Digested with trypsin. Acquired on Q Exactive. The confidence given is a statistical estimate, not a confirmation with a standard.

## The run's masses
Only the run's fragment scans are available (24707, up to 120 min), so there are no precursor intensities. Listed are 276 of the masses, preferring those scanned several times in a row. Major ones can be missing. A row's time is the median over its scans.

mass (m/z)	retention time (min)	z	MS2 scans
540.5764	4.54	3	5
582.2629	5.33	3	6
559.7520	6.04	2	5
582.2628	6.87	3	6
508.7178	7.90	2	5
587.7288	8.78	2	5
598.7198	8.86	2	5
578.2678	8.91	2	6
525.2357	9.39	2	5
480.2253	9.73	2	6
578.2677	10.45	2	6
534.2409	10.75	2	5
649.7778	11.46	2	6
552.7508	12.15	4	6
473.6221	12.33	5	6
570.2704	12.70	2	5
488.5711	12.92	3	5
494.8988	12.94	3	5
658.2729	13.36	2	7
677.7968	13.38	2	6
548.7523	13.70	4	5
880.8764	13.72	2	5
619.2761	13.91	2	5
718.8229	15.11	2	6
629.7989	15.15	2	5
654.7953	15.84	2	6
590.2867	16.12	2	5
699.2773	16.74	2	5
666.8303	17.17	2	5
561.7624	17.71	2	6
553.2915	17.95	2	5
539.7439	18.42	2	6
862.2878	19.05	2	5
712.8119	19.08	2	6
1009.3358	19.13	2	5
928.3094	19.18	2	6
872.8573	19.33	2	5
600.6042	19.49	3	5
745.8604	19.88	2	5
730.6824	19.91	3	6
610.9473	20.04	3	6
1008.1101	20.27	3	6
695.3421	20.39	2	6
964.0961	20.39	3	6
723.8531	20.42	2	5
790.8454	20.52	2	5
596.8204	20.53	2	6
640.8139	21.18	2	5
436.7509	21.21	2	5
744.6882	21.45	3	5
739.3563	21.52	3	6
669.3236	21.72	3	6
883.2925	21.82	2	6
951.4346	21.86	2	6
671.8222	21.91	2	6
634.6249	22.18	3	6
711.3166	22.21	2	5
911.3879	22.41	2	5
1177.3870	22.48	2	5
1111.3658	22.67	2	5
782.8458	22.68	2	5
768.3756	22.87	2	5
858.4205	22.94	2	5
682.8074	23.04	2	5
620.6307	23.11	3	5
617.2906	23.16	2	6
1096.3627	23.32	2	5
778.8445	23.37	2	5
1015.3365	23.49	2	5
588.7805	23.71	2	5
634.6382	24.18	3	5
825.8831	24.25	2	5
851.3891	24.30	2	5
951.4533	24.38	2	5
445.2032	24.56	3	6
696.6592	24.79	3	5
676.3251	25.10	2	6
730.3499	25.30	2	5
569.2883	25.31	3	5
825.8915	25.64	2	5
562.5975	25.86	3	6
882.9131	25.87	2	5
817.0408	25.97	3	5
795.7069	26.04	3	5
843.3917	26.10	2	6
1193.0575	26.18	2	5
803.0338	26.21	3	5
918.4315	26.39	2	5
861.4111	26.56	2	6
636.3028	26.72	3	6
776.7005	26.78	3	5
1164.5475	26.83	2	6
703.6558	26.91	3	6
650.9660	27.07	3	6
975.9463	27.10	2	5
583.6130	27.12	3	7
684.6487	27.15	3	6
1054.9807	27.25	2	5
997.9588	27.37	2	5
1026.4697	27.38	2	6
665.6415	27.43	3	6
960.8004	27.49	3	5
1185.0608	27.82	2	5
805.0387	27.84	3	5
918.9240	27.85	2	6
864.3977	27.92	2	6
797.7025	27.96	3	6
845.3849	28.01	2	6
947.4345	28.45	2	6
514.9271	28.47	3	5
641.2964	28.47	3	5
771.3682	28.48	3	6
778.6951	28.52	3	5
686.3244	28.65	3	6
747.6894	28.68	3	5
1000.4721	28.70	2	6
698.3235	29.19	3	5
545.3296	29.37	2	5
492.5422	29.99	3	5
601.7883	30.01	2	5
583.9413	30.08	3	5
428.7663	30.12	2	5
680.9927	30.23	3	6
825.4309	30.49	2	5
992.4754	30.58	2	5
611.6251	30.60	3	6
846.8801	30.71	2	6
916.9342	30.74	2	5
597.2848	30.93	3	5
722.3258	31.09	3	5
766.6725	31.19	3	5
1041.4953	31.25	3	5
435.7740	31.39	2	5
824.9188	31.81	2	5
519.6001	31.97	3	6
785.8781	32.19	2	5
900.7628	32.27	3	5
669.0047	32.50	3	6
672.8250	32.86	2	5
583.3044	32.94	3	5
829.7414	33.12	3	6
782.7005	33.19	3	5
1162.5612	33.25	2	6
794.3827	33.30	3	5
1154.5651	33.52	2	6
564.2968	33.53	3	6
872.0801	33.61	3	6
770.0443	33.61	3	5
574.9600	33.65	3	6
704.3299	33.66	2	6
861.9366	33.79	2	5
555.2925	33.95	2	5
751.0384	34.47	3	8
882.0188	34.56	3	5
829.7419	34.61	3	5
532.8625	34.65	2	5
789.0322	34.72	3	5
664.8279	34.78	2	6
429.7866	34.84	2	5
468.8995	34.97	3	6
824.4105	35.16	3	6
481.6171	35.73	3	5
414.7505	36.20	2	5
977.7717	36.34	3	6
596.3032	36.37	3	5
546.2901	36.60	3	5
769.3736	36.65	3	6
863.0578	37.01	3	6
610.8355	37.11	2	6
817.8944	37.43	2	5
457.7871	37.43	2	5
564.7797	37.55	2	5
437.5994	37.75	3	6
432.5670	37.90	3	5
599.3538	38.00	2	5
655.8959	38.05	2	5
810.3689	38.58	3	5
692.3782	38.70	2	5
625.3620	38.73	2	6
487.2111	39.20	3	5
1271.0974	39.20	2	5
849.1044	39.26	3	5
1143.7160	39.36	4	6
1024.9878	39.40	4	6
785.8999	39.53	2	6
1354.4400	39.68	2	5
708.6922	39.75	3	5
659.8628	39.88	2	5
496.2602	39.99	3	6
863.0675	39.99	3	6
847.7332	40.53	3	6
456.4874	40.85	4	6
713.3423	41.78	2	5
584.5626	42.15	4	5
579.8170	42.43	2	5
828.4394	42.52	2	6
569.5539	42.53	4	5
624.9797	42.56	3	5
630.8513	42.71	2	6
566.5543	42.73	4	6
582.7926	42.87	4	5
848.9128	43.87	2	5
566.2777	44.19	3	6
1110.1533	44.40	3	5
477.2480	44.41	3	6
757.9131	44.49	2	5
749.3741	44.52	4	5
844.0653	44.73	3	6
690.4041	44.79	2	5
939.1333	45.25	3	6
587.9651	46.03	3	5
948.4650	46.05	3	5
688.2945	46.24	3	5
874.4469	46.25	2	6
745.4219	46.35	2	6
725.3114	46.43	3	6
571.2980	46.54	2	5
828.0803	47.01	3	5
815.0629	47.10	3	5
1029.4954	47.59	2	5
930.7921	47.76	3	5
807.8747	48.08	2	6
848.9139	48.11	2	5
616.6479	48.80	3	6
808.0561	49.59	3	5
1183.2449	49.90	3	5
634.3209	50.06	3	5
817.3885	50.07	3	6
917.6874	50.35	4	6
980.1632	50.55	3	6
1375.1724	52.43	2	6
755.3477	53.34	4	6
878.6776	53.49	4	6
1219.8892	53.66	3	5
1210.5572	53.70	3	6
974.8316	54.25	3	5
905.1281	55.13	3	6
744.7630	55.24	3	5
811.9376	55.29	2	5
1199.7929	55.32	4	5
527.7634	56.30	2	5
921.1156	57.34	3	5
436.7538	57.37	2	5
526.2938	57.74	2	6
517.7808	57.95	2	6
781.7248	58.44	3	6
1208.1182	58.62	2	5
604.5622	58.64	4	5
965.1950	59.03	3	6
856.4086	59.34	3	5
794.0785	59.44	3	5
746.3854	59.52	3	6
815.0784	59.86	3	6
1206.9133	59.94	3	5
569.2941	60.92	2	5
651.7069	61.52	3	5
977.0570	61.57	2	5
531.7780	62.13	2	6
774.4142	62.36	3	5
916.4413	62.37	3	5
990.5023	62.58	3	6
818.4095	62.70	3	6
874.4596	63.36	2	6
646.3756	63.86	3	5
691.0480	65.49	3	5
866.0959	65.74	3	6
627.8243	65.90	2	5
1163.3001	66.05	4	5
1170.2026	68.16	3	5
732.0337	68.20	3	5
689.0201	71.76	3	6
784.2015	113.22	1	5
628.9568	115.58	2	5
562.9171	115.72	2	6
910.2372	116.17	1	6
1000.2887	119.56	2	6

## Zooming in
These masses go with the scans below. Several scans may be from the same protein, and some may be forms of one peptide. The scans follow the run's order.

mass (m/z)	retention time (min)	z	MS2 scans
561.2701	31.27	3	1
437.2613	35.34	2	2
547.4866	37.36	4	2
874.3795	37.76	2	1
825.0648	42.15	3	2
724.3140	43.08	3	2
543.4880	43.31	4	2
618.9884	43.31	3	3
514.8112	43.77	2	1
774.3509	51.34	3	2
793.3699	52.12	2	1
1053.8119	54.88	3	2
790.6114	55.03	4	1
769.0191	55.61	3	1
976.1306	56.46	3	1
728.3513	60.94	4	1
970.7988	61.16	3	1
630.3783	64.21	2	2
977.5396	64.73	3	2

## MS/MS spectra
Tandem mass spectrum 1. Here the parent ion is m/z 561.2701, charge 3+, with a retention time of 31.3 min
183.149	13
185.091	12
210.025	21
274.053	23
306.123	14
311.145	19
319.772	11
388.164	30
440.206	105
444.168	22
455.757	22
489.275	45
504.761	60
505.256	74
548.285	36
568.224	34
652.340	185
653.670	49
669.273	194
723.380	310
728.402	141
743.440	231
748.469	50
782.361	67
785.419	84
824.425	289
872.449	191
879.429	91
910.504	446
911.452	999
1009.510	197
Explained peaks: 505.256: y10++, 728.402: y7, 785.419: y8, 872.449: y9, 1009.510: y10
Candidate sequences:
1) GDC[+57.0215]NLIHSGPGENLAK (90%)

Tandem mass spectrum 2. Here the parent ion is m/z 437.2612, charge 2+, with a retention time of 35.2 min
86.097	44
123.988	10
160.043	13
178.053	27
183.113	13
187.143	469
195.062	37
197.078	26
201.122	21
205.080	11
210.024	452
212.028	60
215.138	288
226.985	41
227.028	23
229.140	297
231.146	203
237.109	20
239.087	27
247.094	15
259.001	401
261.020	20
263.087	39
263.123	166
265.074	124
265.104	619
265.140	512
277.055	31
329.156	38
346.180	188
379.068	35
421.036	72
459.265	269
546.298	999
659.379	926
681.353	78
Explained peaks: 86.097: immonium L/I, 183.113: int. LS-H2O, 187.143: a2, 201.122: int. LS, 215.138: b2, 265.140: y6-NH3++, 329.156: y4-NH3, 346.180: y4, 459.265: y5, 546.298: y6, 659.379: y7
Candidate sequences:
1) TLLSIGGGR (98%)

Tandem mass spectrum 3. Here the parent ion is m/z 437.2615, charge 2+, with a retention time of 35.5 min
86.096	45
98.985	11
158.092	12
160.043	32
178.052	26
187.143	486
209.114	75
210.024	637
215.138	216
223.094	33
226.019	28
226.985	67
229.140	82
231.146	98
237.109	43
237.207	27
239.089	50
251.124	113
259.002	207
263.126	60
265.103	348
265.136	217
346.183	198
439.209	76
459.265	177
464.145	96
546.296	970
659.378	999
Same precursor as scan 2 and at about the same time. Recurring here: that scan's b2, y4, y5, y6 and y7.
Explained peaks: 86.096: immonium L/I, 158.092: y1-NH3, 187.143: a2, 215.138: b2, 265.136: y6-NH3++, 346.183: y4, 459.265: y5, 546.296: y6, 659.378: y7
Candidate sequences:
1) TLLSIGGGR (99%)

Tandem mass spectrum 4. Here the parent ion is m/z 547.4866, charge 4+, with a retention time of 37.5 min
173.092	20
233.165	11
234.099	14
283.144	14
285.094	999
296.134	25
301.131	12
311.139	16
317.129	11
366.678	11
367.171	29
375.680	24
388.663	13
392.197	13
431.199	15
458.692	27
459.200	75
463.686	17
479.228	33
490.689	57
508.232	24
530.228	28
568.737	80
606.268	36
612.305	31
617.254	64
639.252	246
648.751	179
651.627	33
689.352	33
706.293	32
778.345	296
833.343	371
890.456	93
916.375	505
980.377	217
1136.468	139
Explained peaks: 173.092: b2, 283.144: int. YF-CO, 296.134: int. GTH, 301.131: int. HY, 311.139: int. YF, 317.129: int. C[+57.0215]GV, 367.171: int. AGTH, 388.663: y7++, 392.197: y4, 458.692: y9-CH4SO++, 459.200: int. GTHY, 479.228: y5, 490.689: y9++, 568.737: y11++, 639.252: y6, 648.751: y12++, 778.345: b7, 833.343: y8, 916.375: y9-CH4SO, 980.377: y9, 1136.468: y11
Candidate sequences:
1) TAGTHYFIC[+57.0215]GVM[+15.9949]GHC[+57.0215]SGGMK (99%)

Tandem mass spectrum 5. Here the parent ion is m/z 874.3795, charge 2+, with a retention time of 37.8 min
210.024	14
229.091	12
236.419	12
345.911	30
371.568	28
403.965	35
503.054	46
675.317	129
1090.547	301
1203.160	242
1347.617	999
Explained peaks: 229.091: b2, 1090.547: y10, 1347.617: y12
Candidate sequences:
1) NNGDPC[+57.0215]DGDVLTDVTR (60%)

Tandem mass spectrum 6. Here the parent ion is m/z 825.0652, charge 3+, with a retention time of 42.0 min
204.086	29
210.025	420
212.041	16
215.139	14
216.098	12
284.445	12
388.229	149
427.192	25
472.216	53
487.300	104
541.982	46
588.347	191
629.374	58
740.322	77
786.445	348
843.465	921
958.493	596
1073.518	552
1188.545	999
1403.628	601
Explained peaks: 215.139: int. TL, 216.098: int. SQ, 388.229: y3, 472.216: b5, 487.300: y4, 588.347: y5, 740.322: b8-NH3, 786.445: y7, 843.465: y8, 958.493: y9, 1073.518: y10, 1188.545: y11, 1403.628: y13
Candidate sequences:
1) GNSNVEGVVTLSQDDDGPTTVNVR (90%)

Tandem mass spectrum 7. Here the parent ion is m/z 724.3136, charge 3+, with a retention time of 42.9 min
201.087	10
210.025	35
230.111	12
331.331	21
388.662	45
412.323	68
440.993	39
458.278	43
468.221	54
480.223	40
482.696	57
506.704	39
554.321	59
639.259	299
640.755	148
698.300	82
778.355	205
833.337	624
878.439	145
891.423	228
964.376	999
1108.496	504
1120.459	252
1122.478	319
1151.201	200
Against scan 4, this peptide measures about 16.00 Da lighter. Shared peaks include scan 4's b7, y6, y7++ and y8. Shifted by that mass, divided by the ion's charge: that scan's y9 to 964.376, y9++ to 482.696, y11 to 1120.459, y12++ to 640.755.
Explained peaks: 230.111: b3, 388.662: y7++, 468.221: b5, 482.696: y9++, 639.259: y6, 640.755: y12++, 698.300: b13++, 778.355: b7, 833.337: y8, 891.423: b8, 964.376: y9, 1108.496: b10, 1120.459: y11
Candidate sequences:
1) TAGTHYFIC[+57.0215]GVMGHC[+57.0215]SGGMK (99%)

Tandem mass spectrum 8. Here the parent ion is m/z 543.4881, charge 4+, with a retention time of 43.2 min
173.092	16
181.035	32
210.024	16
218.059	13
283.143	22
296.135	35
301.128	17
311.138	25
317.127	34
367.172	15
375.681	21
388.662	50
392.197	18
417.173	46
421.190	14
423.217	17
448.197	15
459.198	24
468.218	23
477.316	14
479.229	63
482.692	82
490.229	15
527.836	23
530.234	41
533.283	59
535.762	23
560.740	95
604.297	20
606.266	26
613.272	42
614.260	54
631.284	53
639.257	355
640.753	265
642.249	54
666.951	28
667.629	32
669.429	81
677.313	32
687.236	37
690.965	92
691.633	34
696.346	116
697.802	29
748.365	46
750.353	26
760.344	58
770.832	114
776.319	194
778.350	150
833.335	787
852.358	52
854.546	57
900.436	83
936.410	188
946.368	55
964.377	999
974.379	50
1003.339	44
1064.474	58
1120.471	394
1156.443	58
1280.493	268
Same neutral mass as scan 7, in a different charge state and at about the same time. The peaks in common include that scan's b7, y6, y7++, y8, y9, y9++, y11 and y12++.
Explained peaks: 173.092: b2, 218.059: int. C[+57.0215]G, 283.143: int. YF-CO, 296.135: int. GTH, 301.128: int. HY, 311.138: int. YF, 317.127: int. C[+57.0215]GV, 367.172: int. AGTH, 388.662: y7++, 392.197: y4, 417.173: y8++, 421.190: int. FIC[+57.0215], 448.197: int. HYF, 459.198: int. GTHY, 468.218: b5, 479.229: y5, 482.692: y9++, 560.740: y11++, 613.272: b6-H2O, 614.260: y16+++, 631.284: b6, 639.257: y6, 640.753: y12++, 666.951: y18+++, 750.353: a7, 760.344: b7-H2O, 770.832: y14++, 776.319: y7, 778.350: b7, 833.335: y8, 852.358: y15++, 946.368: y9-H2O, 964.377: y9, 1120.471: y11, 1280.493: y12
Candidate sequences:
1) TAGTHYFIC[+57.0215]GVMGHC[+57.0215]SGGMK (99%)

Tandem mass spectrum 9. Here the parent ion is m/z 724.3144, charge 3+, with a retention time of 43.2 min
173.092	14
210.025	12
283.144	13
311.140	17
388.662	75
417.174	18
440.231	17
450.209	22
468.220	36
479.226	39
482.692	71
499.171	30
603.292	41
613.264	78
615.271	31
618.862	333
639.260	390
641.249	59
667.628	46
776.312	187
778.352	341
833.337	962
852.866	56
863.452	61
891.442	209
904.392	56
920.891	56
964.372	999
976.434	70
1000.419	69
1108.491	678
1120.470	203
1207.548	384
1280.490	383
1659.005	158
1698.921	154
The same neutral mass as scan 8, in a different charge state and at about the same time. Recurring here: scan 8's y7, y7++, y8, y8++, y9, y9++, y11 and y12.
Explained peaks: 173.092: b2, 283.144: int. YF-CO, 311.140: int. YF, 388.662: y7++, 417.174: y8++, 450.209: b5-H2O, 468.220: b5, 479.226: y5, 482.692: y9++, 613.264: b6-H2O, 639.260: y6, 776.312: y7, 778.352: b7, 833.337: y8, 891.442: b8, 920.891: y16++, 964.372: y9, 1108.491: b10, 1120.470: y11, 1207.548: b11, 1280.490: y12
Candidate sequences:
1) TAGTHYFIC[+57.0215]GVMGHC[+57.0215]SGGMK (99%)

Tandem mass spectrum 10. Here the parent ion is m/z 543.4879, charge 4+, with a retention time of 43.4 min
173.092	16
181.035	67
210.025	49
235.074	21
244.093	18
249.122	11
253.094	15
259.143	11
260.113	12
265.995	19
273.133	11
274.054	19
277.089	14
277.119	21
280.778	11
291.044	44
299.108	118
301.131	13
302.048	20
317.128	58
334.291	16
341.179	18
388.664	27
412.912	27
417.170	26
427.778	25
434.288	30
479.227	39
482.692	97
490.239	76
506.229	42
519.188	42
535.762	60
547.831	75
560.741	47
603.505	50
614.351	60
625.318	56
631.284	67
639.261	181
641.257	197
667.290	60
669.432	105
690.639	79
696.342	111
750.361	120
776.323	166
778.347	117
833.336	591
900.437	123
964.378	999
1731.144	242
Same precursor as scan 8 and at about the same time. The peaks in common include that scan's y6, y7, y7++, y8, y8++, y9, y9++ and y11++.
Explained peaks: 173.092: b2, 273.133: int. HY-CO, 301.131: int. HY, 317.128: int. C[+57.0215]GV, 388.664: y7++, 417.170: y8++, 479.227: y5, 482.692: y9++, 560.741: y11++, 631.284: b6, 639.261: y6, 690.639: y19+++, 750.361: a7, 776.323: y7, 778.347: b7, 833.336: y8, 964.378: y9
Candidate sequences:
1) TAGTHYFIC[+57.0215]GVMGHC[+57.0215]SGGMK (99%)

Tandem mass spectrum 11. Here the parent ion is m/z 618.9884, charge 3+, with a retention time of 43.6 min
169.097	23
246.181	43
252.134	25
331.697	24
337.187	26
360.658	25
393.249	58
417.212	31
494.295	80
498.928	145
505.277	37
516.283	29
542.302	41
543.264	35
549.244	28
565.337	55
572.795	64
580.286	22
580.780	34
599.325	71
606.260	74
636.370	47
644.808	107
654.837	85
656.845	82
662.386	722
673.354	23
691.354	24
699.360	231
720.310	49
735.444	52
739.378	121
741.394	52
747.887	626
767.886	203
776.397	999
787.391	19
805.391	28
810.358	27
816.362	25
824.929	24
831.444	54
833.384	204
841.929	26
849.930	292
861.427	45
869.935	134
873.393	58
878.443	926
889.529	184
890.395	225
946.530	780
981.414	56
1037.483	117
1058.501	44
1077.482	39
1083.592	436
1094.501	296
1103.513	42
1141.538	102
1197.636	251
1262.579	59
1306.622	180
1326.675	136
Explained peaks: 169.097: int. PA, 246.181: y2, 331.697: y6++, 393.249: y3, 417.212: int. PATF, 494.295: y4, 516.283: int. PATFV, 542.302: y10++, 549.244: int. PAENH, 565.337: y5, 599.325: y11++, 606.260: int. PAENHG, 654.837: y12-H2O++, 662.386: y6, 699.360: y13++, 739.378: y14-NH3++, 747.887: y14++, 767.886: y15-NH3++, 776.397: y15++, 805.391: b16++, 849.930: y16++, 869.935: y17-NH3++, 878.443: y17++, 946.530: y9, 1083.592: y10, 1197.636: y11, 1326.675: y12
Candidate sequences:
1) VGFGPAENHGNLPATFVK (99%)

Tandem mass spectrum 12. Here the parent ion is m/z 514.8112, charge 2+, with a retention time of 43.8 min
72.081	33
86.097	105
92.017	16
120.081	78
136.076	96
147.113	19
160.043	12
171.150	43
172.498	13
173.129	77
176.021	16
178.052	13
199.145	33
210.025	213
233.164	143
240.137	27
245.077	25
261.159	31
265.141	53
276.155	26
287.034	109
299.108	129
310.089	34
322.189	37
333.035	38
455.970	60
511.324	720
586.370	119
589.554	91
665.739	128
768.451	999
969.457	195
Explained peaks: no assignments
Candidate sequences: no reliable match

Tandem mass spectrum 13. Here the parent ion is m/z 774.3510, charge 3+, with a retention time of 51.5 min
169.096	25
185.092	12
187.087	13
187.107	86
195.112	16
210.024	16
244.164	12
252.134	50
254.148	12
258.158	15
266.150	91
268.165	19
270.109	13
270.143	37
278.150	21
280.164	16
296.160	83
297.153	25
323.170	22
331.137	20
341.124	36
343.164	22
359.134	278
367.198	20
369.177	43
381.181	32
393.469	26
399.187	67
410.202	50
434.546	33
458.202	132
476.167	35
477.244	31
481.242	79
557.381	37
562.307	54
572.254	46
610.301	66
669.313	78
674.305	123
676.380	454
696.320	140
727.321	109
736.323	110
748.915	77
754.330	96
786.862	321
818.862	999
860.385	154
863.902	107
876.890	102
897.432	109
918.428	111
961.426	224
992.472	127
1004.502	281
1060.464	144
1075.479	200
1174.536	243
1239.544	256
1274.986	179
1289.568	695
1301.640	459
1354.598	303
Explained peaks: 258.158: y2-CH4SO, 331.137: a3, 341.124: b3-H2O, 359.134: b3, 399.187: int. PSVD, 458.202: b4, 610.301: y5-CH4SO, 674.305: y5, 786.862: y13-CH4SO++, 818.862: y13++, 860.385: y6, 897.432: y7-CH4SO, 961.426: y7, 1075.479: y8, 1174.536: y9-CH4SO, 1289.568: y10-CH4SO
Candidate sequences:
1) DGWVLNPSVDYNTWSQHM[+15.9949]R (90%)

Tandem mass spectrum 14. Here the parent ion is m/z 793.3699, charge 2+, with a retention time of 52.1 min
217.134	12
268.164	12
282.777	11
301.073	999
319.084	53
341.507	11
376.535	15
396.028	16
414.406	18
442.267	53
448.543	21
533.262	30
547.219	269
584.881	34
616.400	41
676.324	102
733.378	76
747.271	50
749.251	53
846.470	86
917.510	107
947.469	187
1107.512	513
Explained peaks: 533.262: y5, 676.324: y12++, 733.378: y7, 947.469: y9, 1107.512: y10
Candidate sequences:
1) SFPFC[+57.0215]DVSLGVSDR (90%)

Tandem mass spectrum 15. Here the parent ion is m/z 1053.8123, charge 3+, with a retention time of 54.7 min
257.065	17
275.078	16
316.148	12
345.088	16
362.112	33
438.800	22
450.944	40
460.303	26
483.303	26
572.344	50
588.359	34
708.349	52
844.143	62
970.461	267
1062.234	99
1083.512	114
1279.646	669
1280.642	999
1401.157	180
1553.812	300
Explained peaks: 316.148: int. SLD, 345.088: b3-NH3, 362.112: b3, 708.349: y5, 970.461: y7, 1083.512: y8, 1279.646: y10, 1280.642: y10 13C
Candidate sequences:
1) SNC[+57.0215]PSTGGDDTLSSLDATTPVLFDNHFYK (60%)

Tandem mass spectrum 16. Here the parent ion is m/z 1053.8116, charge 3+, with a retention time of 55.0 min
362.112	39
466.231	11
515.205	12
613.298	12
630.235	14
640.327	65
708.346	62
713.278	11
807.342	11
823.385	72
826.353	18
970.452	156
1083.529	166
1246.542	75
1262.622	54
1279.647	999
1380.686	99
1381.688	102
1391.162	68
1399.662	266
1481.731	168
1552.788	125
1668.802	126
Explained peaks: 362.112: b3, 640.327: y10++, 708.346: y5, 823.385: y6, 970.452: y7, 1083.529: y8, 1262.622: y10-NH3, 1279.647: y10, 1380.686: y11, 1381.688: y11 13C, 1391.162: y26-NH3++, 1399.662: y26++, 1481.731: y12, 1552.788: y13
Candidate sequences:
1) SNC[+57.0215]PSTGGDDTLSSLDATTPVLFDNHFYK (90%)

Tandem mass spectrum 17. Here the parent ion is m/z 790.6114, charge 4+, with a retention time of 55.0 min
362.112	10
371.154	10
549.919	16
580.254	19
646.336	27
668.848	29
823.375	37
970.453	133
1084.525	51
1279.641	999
The same neutral mass as scan 16, in a different charge state and at about the same time. Shared peaks include scan 16's b3, y6, y7 and y10.
Explained peaks: 362.112: b3, 823.375: y6, 970.453: y7, 1279.641: y10
Candidate sequences:
1) SNC[+57.0215]PSTGGDDTLSSLDATTPVLFDNHFYK (60%)

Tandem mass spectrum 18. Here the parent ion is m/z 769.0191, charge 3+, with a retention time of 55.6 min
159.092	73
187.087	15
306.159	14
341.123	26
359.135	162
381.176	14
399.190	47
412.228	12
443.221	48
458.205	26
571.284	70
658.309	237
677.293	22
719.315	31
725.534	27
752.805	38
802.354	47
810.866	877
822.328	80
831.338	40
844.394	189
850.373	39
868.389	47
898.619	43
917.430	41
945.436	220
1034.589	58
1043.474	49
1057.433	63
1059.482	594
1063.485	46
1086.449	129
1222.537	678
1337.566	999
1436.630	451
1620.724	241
Relative to scan 13, this peptide measures about 16.00 Da lighter. The peaks in common include that scan's b3 and b4. Moved by the same mass, divided by the ion's charge: that scan's y5 to 658.309, y6 to 844.394, y7 to 945.436, y8 to 1059.482, y13++ to 810.866.
Explained peaks: 159.092: immonium W, 306.159: y2, 341.123: b3-H2O, 359.135: b3, 399.190: int. PSVD, 443.221: y3, 458.205: b4, 571.284: b5, 658.309: y5, 802.354: y13-NH3++, 810.866: y13++, 844.394: y6, 945.436: y7, 1059.482: y8, 1222.537: y9, 1337.566: y10, 1436.630: y11, 1620.724: y13
Candidate sequences:
1) DGWVLNPSVDYNTWSQHMR (99%)

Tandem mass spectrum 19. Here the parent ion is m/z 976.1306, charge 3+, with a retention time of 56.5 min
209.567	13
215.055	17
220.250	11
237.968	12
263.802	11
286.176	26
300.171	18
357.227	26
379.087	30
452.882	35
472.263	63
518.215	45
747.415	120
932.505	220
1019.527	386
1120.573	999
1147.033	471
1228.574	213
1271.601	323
Explained peaks: 286.176: b3, 300.171: int. LW, 747.415: y7, 1019.527: y10, 1120.573: y11
Candidate sequences:
1) TALWYWM[+15.9949]NNC[+57.0215]HSLITSGQGFGPTIR (90%)

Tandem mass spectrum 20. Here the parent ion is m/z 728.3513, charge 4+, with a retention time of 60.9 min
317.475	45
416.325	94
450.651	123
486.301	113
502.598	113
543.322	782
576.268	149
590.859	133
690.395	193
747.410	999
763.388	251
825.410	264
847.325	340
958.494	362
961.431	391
Explained peaks: 486.301: y4, 543.322: y5, 690.395: y6, 747.410: y7
Candidate sequences:
1) TALWYWMNNC[+57.0215]HSLITSGQGFGPTIR (60%)

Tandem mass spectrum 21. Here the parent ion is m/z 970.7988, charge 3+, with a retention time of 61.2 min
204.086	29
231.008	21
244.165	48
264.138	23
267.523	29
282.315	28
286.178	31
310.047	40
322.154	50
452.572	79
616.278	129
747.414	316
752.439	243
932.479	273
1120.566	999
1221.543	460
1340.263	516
Compared with scan 19, the neutral mass is about 16.00 Da lighter. The peaks in common include scan 19's b3, y7 and y11.
Explained peaks: 286.178: b3, 747.414: y7, 932.479: y9, 1120.566: y11
Candidate sequences:
1) TALWYWMNNC[+57.0215]HSLITSGQGFGPTIR (60%)

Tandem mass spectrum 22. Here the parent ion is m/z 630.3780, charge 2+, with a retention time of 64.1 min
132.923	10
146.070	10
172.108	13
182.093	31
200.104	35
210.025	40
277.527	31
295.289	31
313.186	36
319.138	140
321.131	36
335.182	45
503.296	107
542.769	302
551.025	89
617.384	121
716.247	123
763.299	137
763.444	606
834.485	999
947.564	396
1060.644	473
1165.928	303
Explained peaks: 172.108: a2, 182.093: b2-H2O, 200.104: b2, 313.186: b3, 503.296: y4, 763.444: y6, 834.485: y7, 947.564: y8, 1060.644: y9
Candidate sequences:
1) QALLAFLSQIR (99%)

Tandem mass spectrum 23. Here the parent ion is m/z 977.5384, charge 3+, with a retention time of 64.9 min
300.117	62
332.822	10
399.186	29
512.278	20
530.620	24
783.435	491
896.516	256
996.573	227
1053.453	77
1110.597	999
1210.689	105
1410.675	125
Explained peaks: 300.117: int. PSD, 399.186: int. PSDV, 783.435: y8, 896.516: y9, 1110.597: b13, 1210.689: y12
Candidate sequences:
1) LPAAPGAAGSGFIPSDVLVSQVLPAINGSPK (60%)

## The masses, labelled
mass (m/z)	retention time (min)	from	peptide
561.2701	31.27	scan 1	GDC[+57.0215]NLIHSGPGENLAK
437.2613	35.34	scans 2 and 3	TLLSIGGGR
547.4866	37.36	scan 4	TAGTHYFIC[+57.0215]GVM[+15.9949]GHC[+57.0215]SGGMK
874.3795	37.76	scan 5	NNGDPC[+57.0215]DGDVLTDVTR (uncertain)
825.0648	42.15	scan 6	GNSNVEGVVTLSQDDDGPTTVNVR
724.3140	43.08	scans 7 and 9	TAGTHYFIC[+57.0215]GVMGHC[+57.0215]SGGMK
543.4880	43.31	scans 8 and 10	TAGTHYFIC[+57.0215]GVMGHC[+57.0215]SGGMK
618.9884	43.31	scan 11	VGFGPAENHGNLPATFVK
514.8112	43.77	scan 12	not assigned
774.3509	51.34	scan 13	DGWVLNPSVDYNTWSQHM[+15.9949]R
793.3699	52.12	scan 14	SFPFC[+57.0215]DVSLGVSDR
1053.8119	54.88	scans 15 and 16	SNC[+57.0215]PSTGGDDTLSSLDATTPVLFDNHFYK
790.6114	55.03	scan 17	SNC[+57.0215]PSTGGDDTLSSLDATTPVLFDNHFYK (uncertain)
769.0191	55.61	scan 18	DGWVLNPSVDYNTWSQHMR
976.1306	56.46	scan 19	TALWYWM[+15.9949]NNC[+57.0215]HSLITSGQGFGPTIR
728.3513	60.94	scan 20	TALWYWMNNC[+57.0215]HSLITSGQGFGPTIR (uncertain)
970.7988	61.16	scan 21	TALWYWMNNC[+57.0215]HSLITSGQGFGPTIR (uncertain)
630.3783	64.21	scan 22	QALLAFLSQIR
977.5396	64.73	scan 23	LPAAPGAAGSGFIPSDVLVSQVLPAINGSPK (uncertain)